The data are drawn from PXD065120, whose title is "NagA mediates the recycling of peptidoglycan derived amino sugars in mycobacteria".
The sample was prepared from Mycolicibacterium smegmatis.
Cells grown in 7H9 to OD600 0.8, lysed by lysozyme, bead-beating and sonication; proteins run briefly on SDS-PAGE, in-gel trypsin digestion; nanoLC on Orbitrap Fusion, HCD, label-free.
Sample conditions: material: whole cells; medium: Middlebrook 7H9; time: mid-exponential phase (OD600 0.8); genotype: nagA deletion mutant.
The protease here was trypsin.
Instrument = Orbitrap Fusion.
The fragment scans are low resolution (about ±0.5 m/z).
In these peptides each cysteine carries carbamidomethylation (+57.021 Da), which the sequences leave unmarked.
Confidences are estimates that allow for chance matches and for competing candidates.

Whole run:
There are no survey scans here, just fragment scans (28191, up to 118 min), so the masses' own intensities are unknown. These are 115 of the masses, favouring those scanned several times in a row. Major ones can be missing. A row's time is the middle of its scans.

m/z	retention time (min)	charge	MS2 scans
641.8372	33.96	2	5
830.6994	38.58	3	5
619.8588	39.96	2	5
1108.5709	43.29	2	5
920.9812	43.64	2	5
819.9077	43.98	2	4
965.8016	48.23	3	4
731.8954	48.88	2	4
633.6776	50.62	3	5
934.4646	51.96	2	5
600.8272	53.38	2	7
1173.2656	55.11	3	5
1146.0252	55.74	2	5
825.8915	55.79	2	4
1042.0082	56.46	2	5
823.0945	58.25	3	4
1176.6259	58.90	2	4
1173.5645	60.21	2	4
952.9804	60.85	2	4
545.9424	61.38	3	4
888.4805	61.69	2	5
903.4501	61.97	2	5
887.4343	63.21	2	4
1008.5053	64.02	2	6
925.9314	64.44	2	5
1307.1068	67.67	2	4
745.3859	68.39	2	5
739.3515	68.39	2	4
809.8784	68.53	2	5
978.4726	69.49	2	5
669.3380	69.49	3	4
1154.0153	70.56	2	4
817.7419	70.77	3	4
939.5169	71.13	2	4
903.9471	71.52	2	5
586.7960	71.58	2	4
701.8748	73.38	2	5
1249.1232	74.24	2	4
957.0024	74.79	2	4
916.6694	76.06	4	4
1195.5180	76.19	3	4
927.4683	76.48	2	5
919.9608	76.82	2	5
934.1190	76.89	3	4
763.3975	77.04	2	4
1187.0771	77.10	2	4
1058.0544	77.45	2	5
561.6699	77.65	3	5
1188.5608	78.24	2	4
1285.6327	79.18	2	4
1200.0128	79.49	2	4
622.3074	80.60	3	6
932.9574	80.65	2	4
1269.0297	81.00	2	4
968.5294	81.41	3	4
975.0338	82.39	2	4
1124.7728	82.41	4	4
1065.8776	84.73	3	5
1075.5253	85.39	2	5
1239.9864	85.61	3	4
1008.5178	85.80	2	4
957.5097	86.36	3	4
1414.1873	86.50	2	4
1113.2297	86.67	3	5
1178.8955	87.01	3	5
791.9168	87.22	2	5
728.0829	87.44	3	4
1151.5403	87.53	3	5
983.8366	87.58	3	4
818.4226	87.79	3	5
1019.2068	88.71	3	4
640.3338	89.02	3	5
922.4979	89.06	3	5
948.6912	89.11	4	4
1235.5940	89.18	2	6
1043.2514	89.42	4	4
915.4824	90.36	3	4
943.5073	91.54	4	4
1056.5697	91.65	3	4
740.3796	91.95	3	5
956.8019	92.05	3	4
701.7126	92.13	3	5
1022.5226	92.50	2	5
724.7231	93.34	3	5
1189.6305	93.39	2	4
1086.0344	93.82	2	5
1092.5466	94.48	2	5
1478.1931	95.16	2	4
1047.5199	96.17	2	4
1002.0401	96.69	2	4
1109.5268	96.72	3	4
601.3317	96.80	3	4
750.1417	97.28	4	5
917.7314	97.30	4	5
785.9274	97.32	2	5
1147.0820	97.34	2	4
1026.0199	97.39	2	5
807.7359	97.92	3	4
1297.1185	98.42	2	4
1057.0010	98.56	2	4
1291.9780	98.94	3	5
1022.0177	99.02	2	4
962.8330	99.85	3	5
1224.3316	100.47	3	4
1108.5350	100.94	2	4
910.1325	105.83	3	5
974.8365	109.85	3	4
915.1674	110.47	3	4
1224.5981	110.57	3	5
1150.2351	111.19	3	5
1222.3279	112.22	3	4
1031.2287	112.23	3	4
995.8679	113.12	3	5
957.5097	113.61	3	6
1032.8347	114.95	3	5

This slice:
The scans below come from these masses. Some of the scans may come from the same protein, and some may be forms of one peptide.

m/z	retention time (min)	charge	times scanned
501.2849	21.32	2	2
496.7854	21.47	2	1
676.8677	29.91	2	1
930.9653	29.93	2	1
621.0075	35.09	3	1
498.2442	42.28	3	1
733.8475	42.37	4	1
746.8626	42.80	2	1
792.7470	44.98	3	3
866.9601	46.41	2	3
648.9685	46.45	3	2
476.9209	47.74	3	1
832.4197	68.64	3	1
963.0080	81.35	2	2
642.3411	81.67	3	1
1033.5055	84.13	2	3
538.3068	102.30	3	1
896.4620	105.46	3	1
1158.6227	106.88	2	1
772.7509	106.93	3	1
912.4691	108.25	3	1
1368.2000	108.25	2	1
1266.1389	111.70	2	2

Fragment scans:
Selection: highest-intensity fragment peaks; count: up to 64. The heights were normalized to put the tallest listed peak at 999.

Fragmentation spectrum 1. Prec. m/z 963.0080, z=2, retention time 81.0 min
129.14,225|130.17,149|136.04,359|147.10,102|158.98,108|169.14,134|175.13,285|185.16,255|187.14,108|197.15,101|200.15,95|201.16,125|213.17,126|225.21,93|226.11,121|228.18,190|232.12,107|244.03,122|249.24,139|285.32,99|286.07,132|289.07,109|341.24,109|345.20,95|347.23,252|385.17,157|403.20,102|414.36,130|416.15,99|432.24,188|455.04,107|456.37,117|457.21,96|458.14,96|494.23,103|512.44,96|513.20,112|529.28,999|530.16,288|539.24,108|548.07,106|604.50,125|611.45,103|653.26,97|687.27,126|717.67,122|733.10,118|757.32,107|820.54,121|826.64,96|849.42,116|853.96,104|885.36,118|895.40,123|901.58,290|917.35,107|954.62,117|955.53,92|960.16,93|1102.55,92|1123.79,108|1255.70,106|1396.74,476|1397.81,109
Match: ARGEDPALVDALLAADTAR
Assignment confidence: near certain
Lower-ranked matches: none
From: Serine--tRNA ligase (serS, A0R638)
Identified fragments:
175.13	y1
347.23	y3
901.58	y9
1396.74	y14
228.18	b2
285.32	b3
414.36	b4
529.28	b5
200.15	a2
530.16	b5 M+1
1397.81	y14 M+1

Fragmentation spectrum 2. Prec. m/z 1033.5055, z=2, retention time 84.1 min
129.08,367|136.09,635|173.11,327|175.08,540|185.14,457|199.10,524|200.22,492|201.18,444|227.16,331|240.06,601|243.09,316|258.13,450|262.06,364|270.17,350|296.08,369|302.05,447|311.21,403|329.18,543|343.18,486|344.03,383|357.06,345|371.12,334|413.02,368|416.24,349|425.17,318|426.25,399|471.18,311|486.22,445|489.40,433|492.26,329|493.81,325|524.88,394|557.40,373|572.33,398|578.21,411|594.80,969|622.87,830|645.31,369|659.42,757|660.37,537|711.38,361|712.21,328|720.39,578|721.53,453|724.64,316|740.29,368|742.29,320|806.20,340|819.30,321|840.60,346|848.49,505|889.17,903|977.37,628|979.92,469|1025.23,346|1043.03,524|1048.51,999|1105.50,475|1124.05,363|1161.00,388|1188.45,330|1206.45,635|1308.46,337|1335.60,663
Match: RLSEAYGAEAGTEIEQALSA
Assignment confidence: near certain
Lower-ranked matches: none
From: Adenosine kinase (MSMEG_4270, A0R059)
Identified fragments:
489.40	y5
270.17	b2
357.06	b3
486.22	b4
557.40	b5
720.39	b6
848.49	b8
977.37	b9
1048.51	b10
1105.50	b11
1335.60	b13
129.08	a1
329.18	a3
136.09	Imm-Y

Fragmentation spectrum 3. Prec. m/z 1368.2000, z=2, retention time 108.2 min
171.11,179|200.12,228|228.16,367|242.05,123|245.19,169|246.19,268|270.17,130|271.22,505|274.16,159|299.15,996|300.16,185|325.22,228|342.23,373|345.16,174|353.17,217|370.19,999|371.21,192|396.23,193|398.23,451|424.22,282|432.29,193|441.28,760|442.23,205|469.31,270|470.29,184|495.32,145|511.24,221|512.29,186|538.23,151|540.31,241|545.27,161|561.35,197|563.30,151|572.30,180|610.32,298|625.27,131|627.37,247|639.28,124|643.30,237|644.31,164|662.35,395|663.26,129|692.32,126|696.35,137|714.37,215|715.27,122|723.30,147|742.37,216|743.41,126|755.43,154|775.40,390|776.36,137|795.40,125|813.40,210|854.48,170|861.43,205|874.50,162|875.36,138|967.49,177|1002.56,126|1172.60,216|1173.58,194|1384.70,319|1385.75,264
Match: VAGAVAASDAFFPFPDGLQVLTEADVK
Assignment confidence: near certain
Lower-ranked matches: none
From: Bifunctional purine biosynthesis protein PurH (purH, I7GFE4)
Identified fragments:
246.19	y2
432.29	y4
561.35	y5
662.35	y6
775.40	y7
874.50	y8
1002.56	y9
1172.60	y11
1384.70	y13
171.11	b2
228.16	b3
299.15	b4
398.23	b5
469.31	b6
540.31	b7
627.37	b8
742.37	b9
813.40	b10
795.40	b10-H2O
200.12	a3
271.22	a4
370.19	a5
441.28	a6
714.37	a9
663.26	y6 M+1
743.41	b9 M+1
776.36	y7 M+1
1173.58	y11 M+1
1385.75	y13 M+1

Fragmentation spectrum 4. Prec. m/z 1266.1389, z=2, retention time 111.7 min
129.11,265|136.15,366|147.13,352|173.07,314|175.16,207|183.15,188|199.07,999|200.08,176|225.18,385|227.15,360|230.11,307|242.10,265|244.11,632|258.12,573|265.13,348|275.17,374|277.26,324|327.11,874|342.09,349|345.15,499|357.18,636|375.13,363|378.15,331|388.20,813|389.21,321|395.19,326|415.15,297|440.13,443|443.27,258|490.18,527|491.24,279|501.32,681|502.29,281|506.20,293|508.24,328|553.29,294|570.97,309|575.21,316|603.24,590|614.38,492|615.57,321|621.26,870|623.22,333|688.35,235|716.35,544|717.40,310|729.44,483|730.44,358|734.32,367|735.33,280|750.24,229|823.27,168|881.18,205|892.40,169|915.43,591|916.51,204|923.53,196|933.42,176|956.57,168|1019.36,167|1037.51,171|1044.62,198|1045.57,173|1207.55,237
Match: LIDGATYLFTNDYEWDLLLQK
Assignment confidence: near certain
Lower-ranked matches: none
From: Adenosine kinase (MSMEG_4270, A0R059)
Identified fragments:
147.13	y1
275.17	y2
388.20	y3
501.32	y4
614.38	y5
729.44	y6
915.43	y7
1044.62	y8
1207.55	y9
227.15	b2
342.09	b3
734.32	b7
129.11	y1-H2O
553.29	b6-H2O
716.35	b7-H2O
199.07	a2
136.15	Imm-Y
502.29	y4 M+1
717.40	b7-H2O M+1
916.51	y7 M+1

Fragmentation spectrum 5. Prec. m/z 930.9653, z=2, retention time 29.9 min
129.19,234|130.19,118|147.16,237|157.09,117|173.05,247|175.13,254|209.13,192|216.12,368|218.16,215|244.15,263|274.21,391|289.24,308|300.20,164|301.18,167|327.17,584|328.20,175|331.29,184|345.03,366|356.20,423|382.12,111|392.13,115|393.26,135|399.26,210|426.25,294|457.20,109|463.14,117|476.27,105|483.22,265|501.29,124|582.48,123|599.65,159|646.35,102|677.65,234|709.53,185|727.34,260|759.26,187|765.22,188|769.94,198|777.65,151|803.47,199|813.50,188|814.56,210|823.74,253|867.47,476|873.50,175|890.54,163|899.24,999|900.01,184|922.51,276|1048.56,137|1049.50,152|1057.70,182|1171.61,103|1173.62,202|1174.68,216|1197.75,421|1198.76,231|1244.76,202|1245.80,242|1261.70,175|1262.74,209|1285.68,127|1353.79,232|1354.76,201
Match: DGATVGVGM(ox)GQVNRVDAAK
Assignment confidence: near certain
Lower-ranked matches: none
From: Bifunctional purine biosynthesis protein PurH (purH, I7GFE4)
Identified fragments:
147.16	y1
218.16	y2
289.24	y3
1057.70	y10
1261.70	y12
709.53	y14++
873.50	y18++
173.05	b2
244.15	b3
345.03	b4
501.29	b6
129.19	y1-H2O
327.17	b4-H2O
426.25	b5-H2O
483.22	b6-H2O
216.12	a3

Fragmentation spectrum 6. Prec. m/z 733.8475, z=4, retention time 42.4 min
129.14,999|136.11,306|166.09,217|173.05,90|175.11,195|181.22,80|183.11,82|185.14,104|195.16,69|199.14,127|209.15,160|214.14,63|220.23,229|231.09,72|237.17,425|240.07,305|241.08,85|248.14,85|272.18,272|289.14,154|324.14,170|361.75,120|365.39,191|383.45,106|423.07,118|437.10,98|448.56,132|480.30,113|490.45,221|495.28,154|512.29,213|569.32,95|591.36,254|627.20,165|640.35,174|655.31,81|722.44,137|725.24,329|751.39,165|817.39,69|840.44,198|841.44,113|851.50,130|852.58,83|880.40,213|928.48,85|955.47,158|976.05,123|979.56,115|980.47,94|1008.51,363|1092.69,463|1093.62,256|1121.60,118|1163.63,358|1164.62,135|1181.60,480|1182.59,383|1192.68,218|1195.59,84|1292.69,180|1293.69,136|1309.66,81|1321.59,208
Match: VHQFDKVEGFIYCKPEDAEAEHQR
Assignment confidence: near certain
Lower-ranked matches: none
From: Serine--tRNA ligase (serS, A0R638)
Identified fragments:
175.11	y1
569.32	y4
640.35	y5
840.44	y7
955.47	y8
1181.60	y10
591.36	y10++
1309.66	y11
655.31	y11++
237.17	b2
183.11	b3++
512.29	b4
627.20	b5
751.39	y6-H2O
495.28	b4-NH3
209.15	a2
136.11	Imm-Y
841.44	y7 M+1

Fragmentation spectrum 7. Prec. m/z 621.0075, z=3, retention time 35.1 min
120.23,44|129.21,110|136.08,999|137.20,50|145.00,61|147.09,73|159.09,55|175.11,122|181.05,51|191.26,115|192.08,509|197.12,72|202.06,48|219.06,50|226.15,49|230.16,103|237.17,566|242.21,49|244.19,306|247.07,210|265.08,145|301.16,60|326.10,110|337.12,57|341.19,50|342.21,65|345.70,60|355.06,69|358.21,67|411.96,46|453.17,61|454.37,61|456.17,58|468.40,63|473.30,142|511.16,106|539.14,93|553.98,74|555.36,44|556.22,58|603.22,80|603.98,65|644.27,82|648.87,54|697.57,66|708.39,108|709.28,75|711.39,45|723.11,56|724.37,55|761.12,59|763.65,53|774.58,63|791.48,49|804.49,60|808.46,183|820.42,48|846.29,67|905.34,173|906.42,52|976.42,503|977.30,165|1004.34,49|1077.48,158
Match: KLIIPPEQAYGPAGGGHR
Assignment confidence: near certain
Lower-ranked matches: none
From: Peptidyl-prolyl cis-trans isomerase (MSMEI_5515, I7FKY7)
Identified fragments:
175.11	y1
326.10	y7++
708.39	y8
648.87	y13++
697.57	y14++
242.21	b2
468.40	b4
791.48	b7
136.08	Imm-Y

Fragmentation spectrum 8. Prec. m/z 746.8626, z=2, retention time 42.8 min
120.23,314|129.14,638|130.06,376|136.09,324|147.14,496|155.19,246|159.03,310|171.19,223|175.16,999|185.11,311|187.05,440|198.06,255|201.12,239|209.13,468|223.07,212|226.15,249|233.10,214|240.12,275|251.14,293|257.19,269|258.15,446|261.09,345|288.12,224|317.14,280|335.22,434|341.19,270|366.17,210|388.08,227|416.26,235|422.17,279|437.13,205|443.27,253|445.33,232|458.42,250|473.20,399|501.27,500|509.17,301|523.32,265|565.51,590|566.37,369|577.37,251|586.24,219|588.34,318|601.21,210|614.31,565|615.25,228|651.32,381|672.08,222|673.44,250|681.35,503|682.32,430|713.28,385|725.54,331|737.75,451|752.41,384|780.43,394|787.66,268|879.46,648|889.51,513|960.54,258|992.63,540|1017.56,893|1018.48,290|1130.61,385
Match: GTGFLGAHADEVYR
Assignment confidence: near certain
Lower-ranked matches: none
From: Serine--tRNA ligase (serS, A0R638)
Identified fragments:
175.16	y1
681.35	y5
752.41	y6
889.51	y7
445.33	y7++
960.54	y8
1017.56	y9
1130.61	y10
159.03	b2
198.06	b3-H2O
458.42	b5-H2O
335.22	a4
737.75	prec-H2O++
120.23	Imm-F
136.09	Imm-Y
1018.48	y9 M+1

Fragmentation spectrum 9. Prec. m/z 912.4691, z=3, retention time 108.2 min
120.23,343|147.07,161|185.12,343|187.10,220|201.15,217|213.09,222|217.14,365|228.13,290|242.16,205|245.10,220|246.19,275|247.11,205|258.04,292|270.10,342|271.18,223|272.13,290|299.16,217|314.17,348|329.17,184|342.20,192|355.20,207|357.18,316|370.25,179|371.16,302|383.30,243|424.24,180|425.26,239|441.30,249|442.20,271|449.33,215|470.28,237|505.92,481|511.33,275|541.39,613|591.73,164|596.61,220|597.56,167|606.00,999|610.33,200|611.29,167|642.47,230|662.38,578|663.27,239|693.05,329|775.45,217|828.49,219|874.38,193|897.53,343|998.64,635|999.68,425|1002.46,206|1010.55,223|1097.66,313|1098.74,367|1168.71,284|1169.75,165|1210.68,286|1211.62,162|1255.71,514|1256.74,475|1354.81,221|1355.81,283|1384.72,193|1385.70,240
The same neutral mass as scan 3, at another charge and at about the same time. Shared peaks include that scan's b3, b4, y2, y6, y7, y8, y9 and y13.
Match: VAGAVAASDAFFPFPDGLQVLTEADVK
Assignment confidence: very likely
Lower-ranked matches: none
From: Bifunctional purine biosynthesis protein PurH (purH, I7GFE4)
Identified fragments:
147.07	y1
246.19	y2
662.38	y6
775.45	y7
874.38	y8
1002.46	y9
1384.72	y13
693.05	y13++
1098.74	y20++
228.13	b3
299.16	b4
370.25	a5
441.30	a6
120.23	Imm-F
663.27	y6 M+1

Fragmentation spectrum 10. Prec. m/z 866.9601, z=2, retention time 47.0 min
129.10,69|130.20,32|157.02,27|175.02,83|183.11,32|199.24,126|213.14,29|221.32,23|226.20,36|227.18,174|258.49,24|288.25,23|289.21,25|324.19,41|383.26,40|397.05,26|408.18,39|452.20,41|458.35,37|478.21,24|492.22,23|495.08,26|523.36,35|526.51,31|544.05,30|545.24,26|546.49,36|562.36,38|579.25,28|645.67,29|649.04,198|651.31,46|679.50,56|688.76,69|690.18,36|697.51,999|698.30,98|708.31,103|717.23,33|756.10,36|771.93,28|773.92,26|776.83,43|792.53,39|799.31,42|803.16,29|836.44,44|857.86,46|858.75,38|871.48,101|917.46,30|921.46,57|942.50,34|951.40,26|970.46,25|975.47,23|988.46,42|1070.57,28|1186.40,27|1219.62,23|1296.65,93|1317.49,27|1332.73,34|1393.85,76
Against scan 7, the neutral mass is about 128.10 Da lighter. Shared peaks include scan 7's y1, y8, y13++ and y14++.
Match: LIIPPEQAYGPAGGGHR
Assignment confidence: near certain
Lower-ranked matches: none
From: Peptidyl-prolyl cis-trans isomerase (MSMEI_5515, I7FKY7)
Identified fragments:
175.02	y1
651.31	y7
708.31	y8
871.48	y9
942.50	y10
1070.57	y11
1296.65	y13
649.04	y13++
697.51	y14++
227.18	b2
157.02	y1-H2O
408.18	y4-H2O
199.24	a2

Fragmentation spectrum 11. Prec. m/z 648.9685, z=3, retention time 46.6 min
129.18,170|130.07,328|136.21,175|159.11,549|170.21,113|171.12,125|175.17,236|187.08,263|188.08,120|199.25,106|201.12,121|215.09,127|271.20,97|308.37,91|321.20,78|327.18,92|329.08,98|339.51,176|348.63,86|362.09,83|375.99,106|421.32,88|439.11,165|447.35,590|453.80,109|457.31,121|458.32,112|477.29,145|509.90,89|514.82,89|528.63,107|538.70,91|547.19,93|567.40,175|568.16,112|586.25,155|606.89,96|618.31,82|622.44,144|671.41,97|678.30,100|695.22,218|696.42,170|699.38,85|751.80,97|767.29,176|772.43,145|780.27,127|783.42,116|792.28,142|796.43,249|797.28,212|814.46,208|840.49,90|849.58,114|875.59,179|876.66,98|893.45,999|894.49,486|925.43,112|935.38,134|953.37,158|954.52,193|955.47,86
Match: KYDCEAWVPTQQTYR
Assignment confidence: near certain
Lower-ranked matches: none
From: Serine--tRNA ligase (serS, A0R638)
Identified fragments:
175.17	y1
439.11	y3
567.40	y4
695.22	y5
796.43	y6
893.45	y7
447.35	y7++
767.29	b6
953.37	b7
477.29	b7++
321.20	y2-NH3
348.63	b5++ or y5++
678.30	b5-H2O or y5-NH3
136.21	Imm-Y
159.11	Imm-W
894.49	y7 M+1

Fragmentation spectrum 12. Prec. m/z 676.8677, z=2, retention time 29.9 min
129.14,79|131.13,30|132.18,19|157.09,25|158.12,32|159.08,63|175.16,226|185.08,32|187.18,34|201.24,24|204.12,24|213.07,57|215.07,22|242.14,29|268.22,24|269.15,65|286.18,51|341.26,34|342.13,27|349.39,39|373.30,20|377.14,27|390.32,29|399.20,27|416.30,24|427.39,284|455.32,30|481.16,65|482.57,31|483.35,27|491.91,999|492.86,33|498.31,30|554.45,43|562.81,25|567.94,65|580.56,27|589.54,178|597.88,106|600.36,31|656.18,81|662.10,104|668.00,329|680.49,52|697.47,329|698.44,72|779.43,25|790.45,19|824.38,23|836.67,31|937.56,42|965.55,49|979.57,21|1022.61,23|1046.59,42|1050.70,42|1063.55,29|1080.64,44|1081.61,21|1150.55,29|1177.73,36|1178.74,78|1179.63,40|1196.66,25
Match: ASPDERPALLQR
Assignment confidence: near certain
Lower-ranked matches: none
From: Serine--tRNA ligase (serS, A0R638)
Identified fragments:
175.16	y1
416.30	y3
600.36	y5
697.47	y6
427.39	y7++
491.91	y8++
597.88	y10++
159.08	b2
656.18	b6
824.38	b8
937.56	b9
1050.70	b10
1178.74	b11
157.09	y1-H2O
158.12	y1-NH3
286.18	y2-NH3
399.20	y3-NH3
680.49	y6-NH3
965.55	y8-NH3
1080.64	y9-NH3
1177.73	y10-NH3
131.13	a2
1022.61	a10
668.00	prec-H2O++
698.44	y6 M+1
1081.61	y9-NH3 M+1
1179.63	b11 M+1

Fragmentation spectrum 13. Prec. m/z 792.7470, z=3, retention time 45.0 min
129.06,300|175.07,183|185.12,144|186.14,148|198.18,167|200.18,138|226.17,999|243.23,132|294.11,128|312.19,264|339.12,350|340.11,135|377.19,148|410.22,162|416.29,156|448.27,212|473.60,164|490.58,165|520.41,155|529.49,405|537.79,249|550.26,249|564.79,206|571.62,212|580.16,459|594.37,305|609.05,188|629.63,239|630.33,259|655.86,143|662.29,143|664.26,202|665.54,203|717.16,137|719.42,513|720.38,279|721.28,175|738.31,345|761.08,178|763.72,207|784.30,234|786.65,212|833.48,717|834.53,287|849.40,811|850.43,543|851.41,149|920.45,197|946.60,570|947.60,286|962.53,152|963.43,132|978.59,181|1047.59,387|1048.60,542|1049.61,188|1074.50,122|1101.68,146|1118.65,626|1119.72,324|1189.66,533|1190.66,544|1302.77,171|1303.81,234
Match: YRDDNGKPQIAATLNGTLATTR
Assignment confidence: near certain
Lower-ranked matches: none
From: Serine--tRNA ligase (serS, A0R638)
Identified fragments:
175.07	y1
377.19	y3
448.27	y4
662.29	y6
719.42	y7
833.48	y8
946.60	y9
1047.59	y10
1118.65	y11
1189.66	y12
1302.77	y13
550.26	b4
664.26	b5
849.40	b7
1074.50	b9
537.79	b9++
594.37	b10++
665.54	b12++
1101.68	b21++
962.53	y19-H2O++
720.38	y7 M+1
834.53	y8 M+1
850.43	b7 M+1
947.60	y9 M+1
1119.72	y11 M+1

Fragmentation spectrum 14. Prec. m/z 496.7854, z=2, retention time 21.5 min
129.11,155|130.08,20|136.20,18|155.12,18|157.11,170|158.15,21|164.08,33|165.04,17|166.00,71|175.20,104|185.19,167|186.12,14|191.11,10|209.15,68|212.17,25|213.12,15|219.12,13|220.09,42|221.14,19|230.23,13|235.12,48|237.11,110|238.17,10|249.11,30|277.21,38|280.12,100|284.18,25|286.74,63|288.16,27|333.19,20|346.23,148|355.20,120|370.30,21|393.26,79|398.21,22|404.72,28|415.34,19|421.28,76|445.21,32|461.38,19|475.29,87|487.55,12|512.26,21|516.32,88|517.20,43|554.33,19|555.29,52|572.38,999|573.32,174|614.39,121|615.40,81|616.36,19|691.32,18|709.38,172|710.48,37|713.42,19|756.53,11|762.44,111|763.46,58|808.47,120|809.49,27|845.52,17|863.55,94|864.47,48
Match: AIVHPGGSVR
Assignment confidence: near certain
Lower-ranked matches: none
From: Bifunctional purine biosynthesis protein PurH (purH, I7GFE4)
Identified fragments:
175.20	y1
475.29	y5
572.38	y6
286.74	y6++
709.38	y7
355.20	y7++
808.47	y8
404.72	y8++
185.19	b2
284.18	b3
421.28	b4
555.29	y6-NH3
346.23	y7-H2O++
614.39	b7-H2O
393.26	a4
157.11	y1-H2O or a2
573.32	y6 M+1
710.48	y7 M+1
809.49	y8 M+1

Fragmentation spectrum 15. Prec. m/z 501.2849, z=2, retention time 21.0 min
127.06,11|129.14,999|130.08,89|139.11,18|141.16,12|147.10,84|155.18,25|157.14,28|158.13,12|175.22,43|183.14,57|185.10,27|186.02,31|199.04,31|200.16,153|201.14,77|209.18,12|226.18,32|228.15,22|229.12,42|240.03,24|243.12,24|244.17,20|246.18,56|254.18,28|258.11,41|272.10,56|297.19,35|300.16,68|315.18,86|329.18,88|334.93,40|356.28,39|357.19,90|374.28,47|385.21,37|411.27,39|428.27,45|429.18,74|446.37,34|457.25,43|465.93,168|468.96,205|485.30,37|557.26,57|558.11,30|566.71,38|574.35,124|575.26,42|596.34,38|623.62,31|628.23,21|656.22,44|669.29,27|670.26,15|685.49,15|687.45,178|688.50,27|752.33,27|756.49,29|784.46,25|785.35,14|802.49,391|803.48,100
Match: AKDLAEQVK
Assignment confidence: near certain
Lower-ranked matches: none
From: Serine--tRNA ligase (serS, A0R638)
Identified fragments:
147.10	y1
246.18	y2
374.28	y3
574.35	y5
687.45	y6
802.49	y7
465.93	y8++
200.16	b2
315.18	b3
428.27	b4
756.49	b7
129.14	y1-H2O
228.15	y2-H2O
356.28	y3-H2O
357.19	y3-NH3
485.30	y4-H2O
784.46	y7-H2O
183.14	b2-NH3
297.19	b3-H2O
411.27	b4-NH3
575.26	y5 M+1
688.50	y6 M+1
803.48	y7 M+1

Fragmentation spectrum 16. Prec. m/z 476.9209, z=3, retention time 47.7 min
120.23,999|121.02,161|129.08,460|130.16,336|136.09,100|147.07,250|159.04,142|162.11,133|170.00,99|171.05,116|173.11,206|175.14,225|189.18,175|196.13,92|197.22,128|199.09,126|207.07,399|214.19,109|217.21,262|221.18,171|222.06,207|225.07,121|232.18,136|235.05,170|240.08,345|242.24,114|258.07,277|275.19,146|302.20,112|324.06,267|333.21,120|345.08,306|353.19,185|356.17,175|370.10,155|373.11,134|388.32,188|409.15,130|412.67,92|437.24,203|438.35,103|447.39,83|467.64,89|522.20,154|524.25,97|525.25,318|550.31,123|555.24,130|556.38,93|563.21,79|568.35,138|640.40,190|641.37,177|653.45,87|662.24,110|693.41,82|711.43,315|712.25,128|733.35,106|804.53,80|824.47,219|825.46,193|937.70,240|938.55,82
Match: FSEQLLADHLQK
Assignment confidence: near certain
Lower-ranked matches: none
From: Adenosine kinase (MSMEG_4270, A0R059)
Identified fragments:
147.07	y1
275.19	y2
388.32	y3
525.25	y4
640.40	y5
711.43	y6
824.47	y7
937.70	y8
129.08	y1-H2O
207.07	a2
356.17	y6++ or y9+++
120.23	Imm-F
712.25	y6 M+1
938.55	y8 M+1

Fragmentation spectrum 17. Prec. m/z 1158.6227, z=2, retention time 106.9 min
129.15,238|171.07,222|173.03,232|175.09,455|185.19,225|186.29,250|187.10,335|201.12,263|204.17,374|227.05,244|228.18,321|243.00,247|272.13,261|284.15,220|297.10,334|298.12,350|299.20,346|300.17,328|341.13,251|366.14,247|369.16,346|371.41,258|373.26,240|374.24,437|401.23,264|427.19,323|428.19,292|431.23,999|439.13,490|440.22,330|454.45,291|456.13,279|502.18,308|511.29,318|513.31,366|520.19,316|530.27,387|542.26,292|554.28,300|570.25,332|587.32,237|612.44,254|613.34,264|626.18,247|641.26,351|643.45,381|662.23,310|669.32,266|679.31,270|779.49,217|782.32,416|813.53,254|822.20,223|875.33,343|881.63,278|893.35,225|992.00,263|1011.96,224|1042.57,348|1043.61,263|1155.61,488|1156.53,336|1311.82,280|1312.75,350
Match: GGVAGNMAYAIGVLGGDVALVGAVGK
Assignment confidence: very likely
Lower-ranked matches: none
From: Adenosine kinase (MSMEG_4270, A0R059)
Identified fragments:
204.17	y2
374.24	y4
431.23	y5
530.27	y6
643.45	y7
813.53	y9
1042.57	y12
1155.61	y13
1311.82	y15
456.13	b6
587.32	b7
129.15	y1-H2O
439.13	b6-NH3
570.25	b7-NH3
641.26	b8-NH3
875.33	b10-NH3
1043.61	y12 M+1
1156.53	y13 M+1

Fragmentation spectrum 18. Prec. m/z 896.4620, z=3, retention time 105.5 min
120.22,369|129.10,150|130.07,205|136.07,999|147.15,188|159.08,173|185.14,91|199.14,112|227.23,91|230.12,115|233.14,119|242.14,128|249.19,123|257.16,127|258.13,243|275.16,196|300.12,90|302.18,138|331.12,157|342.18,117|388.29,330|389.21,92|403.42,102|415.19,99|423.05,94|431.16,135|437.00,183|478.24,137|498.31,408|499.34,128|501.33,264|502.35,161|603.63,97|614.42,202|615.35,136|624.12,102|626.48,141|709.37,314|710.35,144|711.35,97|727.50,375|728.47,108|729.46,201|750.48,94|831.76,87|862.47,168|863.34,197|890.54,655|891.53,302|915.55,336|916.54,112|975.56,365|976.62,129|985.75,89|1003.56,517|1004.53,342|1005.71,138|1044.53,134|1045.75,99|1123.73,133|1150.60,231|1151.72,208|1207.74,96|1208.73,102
Against scan 4, this peptide measures about 156.10 Da heavier. The peaks in common include that scan's y2, y3, y4, y5, y6, y7, y8 and y9. Shifted by that mass: that scan's b3 to 498.31 (b4 here).
Match: RLIDGATYLFTNDYEWDLLLQK
Assignment confidence: near certain
Lower-ranked matches: none
From: Adenosine kinase (MSMEG_4270, A0R059)
Identified fragments:
147.15	y1
275.16	y2
388.29	y3
501.33	y4
614.42	y5
729.46	y6
915.55	y7
1044.53	y8
1207.74	y9
498.31	b4
727.50	b7
1003.56	b9
130.07	y1-NH3
257.16	y2-H2O
258.13	y2-NH3
709.37	b7-H2O
862.47	a8
975.56	a9
129.10	a1 or y1-H2O
626.48	b11++ or b6
1150.60	b10 or b19++
120.22	Imm-F
136.07	Imm-Y
159.08	Imm-W
389.21	y3 M+1
499.34	b4 M+1
728.47	b7 M+1
916.54	y7 M+1
1004.53	b9 M+1

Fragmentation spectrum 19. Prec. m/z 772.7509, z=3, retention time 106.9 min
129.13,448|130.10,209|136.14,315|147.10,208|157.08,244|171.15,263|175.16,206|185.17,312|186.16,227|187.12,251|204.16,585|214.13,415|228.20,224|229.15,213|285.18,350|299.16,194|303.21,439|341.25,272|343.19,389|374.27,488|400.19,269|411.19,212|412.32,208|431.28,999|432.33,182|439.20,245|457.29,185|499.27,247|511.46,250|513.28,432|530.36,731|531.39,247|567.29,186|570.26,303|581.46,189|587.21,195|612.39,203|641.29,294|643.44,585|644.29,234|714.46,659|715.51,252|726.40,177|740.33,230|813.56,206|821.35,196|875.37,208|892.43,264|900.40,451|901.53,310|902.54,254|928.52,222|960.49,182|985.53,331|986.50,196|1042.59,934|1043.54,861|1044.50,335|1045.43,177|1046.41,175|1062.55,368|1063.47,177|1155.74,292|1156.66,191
Same neutral mass as scan 17, at another charge and at about the same time. The peaks in common include scan 17's y2, y4, y5, y6, y7, y9, y12 and y13.
Match: GGVAGNMAYAIGVLGGDVALVGAVGK
Assignment confidence: near certain
Lower-ranked matches: none
From: Adenosine kinase (MSMEG_4270, A0R059)
Identified fragments:
147.10	y1
204.16	y2
303.21	y3
374.27	y4
431.28	y5
530.36	y6
643.44	y7
714.46	y8
813.56	y9
928.52	y10
985.53	y11
1042.59	y12
1155.74	y13
214.13	b3
285.18	b4
587.21	b7
821.35	b9
892.43	b10
1062.55	b12
581.46	b13++
129.13	y1-H2O
187.12	y2-NH3
439.20	b6-NH3
570.26	b7-NH3
641.29	b8-NH3
875.37	b10-NH3
136.14	Imm-Y
432.33	y5 M+1
531.39	y6 M+1
644.29	y7 M+1
715.51	y8 M+1
986.50	y11 M+1
1063.47	b12 M+1
1156.66	y13 M+1

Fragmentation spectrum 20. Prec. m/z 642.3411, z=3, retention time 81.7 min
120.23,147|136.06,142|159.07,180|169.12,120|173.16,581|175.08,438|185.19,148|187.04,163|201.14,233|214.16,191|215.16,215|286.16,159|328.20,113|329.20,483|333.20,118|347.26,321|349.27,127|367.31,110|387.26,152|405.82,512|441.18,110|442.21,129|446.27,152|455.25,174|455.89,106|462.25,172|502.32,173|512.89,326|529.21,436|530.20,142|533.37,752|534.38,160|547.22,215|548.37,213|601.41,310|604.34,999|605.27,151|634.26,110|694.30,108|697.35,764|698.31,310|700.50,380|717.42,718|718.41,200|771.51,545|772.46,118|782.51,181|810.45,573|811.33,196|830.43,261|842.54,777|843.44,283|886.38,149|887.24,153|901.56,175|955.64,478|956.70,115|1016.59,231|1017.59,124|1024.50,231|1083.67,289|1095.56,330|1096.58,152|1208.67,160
Same neutral mass as scan 1, in a different charge state. Shared peaks include scan 1's b5, y1, y3 and y9.
Match: ARGEDPALVDALLAADTAR
Assignment confidence: near certain
Lower-ranked matches: none
From: Serine--tRNA ligase (serS, A0R638)
Identified fragments:
175.08	y1
347.26	y3
462.25	y4
533.37	y5
604.34	y6
717.42	y7
830.43	y8
901.56	y9
1016.59	y10
529.21	b5
697.35	b7
349.27	b7++
810.45	b8
405.82	b8++
455.25	b9++
1024.50	b10
512.89	b10++
1095.56	b11
1208.67	b12
329.20	y3-H2O
446.27	b9-H2O++
530.20	b5 M+1
534.38	y5 M+1
605.27	y6 M+1
698.31	b7 M+1
718.41	y7 M+1
811.33	b8 M+1
1017.59	y10 M+1
1096.58	b11 M+1

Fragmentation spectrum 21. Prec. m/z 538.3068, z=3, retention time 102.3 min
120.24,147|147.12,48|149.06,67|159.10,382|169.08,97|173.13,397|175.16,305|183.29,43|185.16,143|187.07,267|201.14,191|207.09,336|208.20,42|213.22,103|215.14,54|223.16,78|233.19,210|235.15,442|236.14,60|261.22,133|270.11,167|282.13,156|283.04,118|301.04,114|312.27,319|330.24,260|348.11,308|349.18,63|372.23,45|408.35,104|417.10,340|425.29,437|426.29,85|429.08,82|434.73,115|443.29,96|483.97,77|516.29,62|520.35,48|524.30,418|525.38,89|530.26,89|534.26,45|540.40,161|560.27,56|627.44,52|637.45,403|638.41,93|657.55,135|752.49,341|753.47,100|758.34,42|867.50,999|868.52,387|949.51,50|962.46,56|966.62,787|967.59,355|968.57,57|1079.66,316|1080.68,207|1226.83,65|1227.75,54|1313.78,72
Match: VSLSFLVDDLVIHR
Assignment confidence: near certain
Lower-ranked matches: none
From: Adenosine kinase (MSMEG_4270, A0R059)
Identified fragments:
175.16	y1
312.27	y2
425.29	y3
213.22	y3++
524.30	y4
637.45	y5
752.49	y6
867.50	y7
434.73	y7++
966.62	y8
483.97	y8++
1079.66	y9
540.40	y9++
1226.83	y10
1313.78	y11
657.55	y11++
187.07	b2
534.26	b5
408.35	y3-NH3
949.51	y8-NH3
169.08	b2-H2O
282.13	b3-H2O
516.29	b5-H2O
159.10	a2
120.24	Imm-F
426.29	y3 M+1
525.38	y4 M+1
638.41	y5 M+1
753.47	y6 M+1
868.52	y7 M+1
967.59	y8 M+1
1080.68	y9 M+1
1227.75	y10 M+1

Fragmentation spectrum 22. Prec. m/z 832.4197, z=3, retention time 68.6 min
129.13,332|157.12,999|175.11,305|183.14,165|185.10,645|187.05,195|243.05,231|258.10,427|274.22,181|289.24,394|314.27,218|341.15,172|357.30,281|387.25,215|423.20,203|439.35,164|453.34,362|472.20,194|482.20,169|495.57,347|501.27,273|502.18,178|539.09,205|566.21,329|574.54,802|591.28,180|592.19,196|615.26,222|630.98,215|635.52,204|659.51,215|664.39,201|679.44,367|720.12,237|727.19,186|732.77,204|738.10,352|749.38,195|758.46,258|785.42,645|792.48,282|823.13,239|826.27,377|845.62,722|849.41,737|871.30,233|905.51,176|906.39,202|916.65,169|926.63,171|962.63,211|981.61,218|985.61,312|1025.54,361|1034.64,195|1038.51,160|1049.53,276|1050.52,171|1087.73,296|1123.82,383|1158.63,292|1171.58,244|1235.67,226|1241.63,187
Match: AIENPKDHLELGESLGLIDM(ox)ER
Assignment confidence: near certain
Lower-ranked matches: none
From: Serine--tRNA ligase (serS, A0R638)
Identified fragments:
175.11	y1
566.21	y4
679.44	y5
792.48	y6
849.41	y7
962.63	y8
1049.53	y9
1235.67	y11
615.26	y16+++
1034.64	y18++
185.10	b2
314.27	b3
905.51	b8
453.34	b8++
574.54	b10++
630.98	b11++
659.51	b12++
758.46	b14-H2O++
1087.73	b20-H2O++
157.12	a2 or y1-H2O
1050.52	y9 M+1

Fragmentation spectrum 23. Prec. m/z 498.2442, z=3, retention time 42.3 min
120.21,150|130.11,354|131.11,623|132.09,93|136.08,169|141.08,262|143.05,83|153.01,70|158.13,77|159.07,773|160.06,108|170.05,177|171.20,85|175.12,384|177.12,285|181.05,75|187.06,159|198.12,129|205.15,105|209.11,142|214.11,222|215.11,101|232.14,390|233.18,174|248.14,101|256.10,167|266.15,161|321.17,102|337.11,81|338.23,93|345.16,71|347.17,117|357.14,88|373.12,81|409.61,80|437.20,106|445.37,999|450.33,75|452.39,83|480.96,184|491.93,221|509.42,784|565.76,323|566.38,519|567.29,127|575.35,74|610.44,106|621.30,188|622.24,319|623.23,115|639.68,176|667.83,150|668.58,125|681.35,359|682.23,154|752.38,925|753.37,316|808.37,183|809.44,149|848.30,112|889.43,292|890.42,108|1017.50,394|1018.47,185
The same neutral mass as scan 8, in a different charge state. The peaks in common include that scan's b2, y1, y5, y6, y7, y7++ and y9.
Match: GTGFLGAHADEVYR
Assignment confidence: near certain
Lower-ranked matches: none
From: Serine--tRNA ligase (serS, A0R638)
Identified fragments:
175.12	y1
338.23	y2
437.20	y3
566.38	y4
681.35	y5
752.38	y6
889.43	y7
445.37	y7++
480.96	y8++
1017.50	y9
509.42	y9++
565.76	y10++
639.68	y11++
667.83	y12++
159.07	b2
158.13	y1-NH3
141.08	b2-H2O
198.12	b3-H2O
345.16	b4-H2O
131.11	a2
321.17	y2-NH3 or y8+++
120.21	Imm-F
136.08	Imm-Y
567.29	y4 M+1
682.23	y5 M+1
753.37	y6 M+1
890.42	y7 M+1
1018.47	y9 M+1

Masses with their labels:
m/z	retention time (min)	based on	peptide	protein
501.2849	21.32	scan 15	AKDLAEQVK	serS
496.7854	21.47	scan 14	AIVHPGGSVR	purH
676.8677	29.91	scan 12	ASPDERPALLQR	serS
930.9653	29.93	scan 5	DGATVGVGM(ox)GQVNRVDAAK	purH
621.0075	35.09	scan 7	KLIIPPEQAYGPAGGGHR	Peptidyl-prolyl cis-trans isomerase (I7FKY7)
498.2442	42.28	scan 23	GTGFLGAHADEVYR	serS
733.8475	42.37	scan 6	VHQFDKVEGFIYCKPEDAEAEHQR	serS
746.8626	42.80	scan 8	GTGFLGAHADEVYR	serS
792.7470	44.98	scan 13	YRDDNGKPQIAATLNGTLATTR	serS
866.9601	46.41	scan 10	LIIPPEQAYGPAGGGHR	Peptidyl-prolyl cis-trans isomerase (I7FKY7)
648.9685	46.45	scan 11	KYDCEAWVPTQQTYR	serS
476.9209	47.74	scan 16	FSEQLLADHLQK	Adenosine kinase (A0R059)
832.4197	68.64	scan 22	AIENPKDHLELGESLGLIDM(ox)ER	serS
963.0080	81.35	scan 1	ARGEDPALVDALLAADTAR	serS
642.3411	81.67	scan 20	ARGEDPALVDALLAADTAR	serS
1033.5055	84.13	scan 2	RLSEAYGAEAGTEIEQALSA	Adenosine kinase (A0R059)
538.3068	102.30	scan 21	VSLSFLVDDLVIHR	Adenosine kinase (A0R059)
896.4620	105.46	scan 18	RLIDGATYLFTNDYEWDLLLQK	Adenosine kinase (A0R059)
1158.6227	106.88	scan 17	GGVAGNMAYAIGVLGGDVALVGAVGK	Adenosine kinase (A0R059)
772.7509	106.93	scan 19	GGVAGNMAYAIGVLGGDVALVGAVGK	Adenosine kinase (A0R059)
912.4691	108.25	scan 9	VAGAVAASDAFFPFPDGLQVLTEADVK	purH
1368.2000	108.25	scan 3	VAGAVAASDAFFPFPDGLQVLTEADVK	purH
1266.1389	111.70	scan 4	LIDGATYLFTNDYEWDLLLQK	Adenosine kinase (A0R059)

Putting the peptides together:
- Scans 1, 6, 8, 11, 12, 13, 15, 20, 22 and 23: 8 peptides of Serine--tRNA ligase (serS, A0R638). These scans cover residues 20-38, 62-82, 129-150, 202-215, 273-296, 329-343 and 363-384 of its 417 residues.
- Scans 2, 4, 16, 17, 18, 19 and 21: 6 peptides of Adenosine kinase (MSMEG_4270, A0R059). These scans cover residues 21-72, 184-205 and 306-325 of its 325 residues.
- Scans 3, 5, 9 and 14: 3 peptides of Bifunctional purine biosynthesis protein PurH (purH, I7GFE4). These scans cover residues 438-456 and 466-502 of its 527 residues.
- Scans 7 and 10: 2 peptides of Peptidyl-prolyl cis-trans isomerase (MSMEI_5515, I7FKY7). These scans cover residues 87-104 of its 120 residues.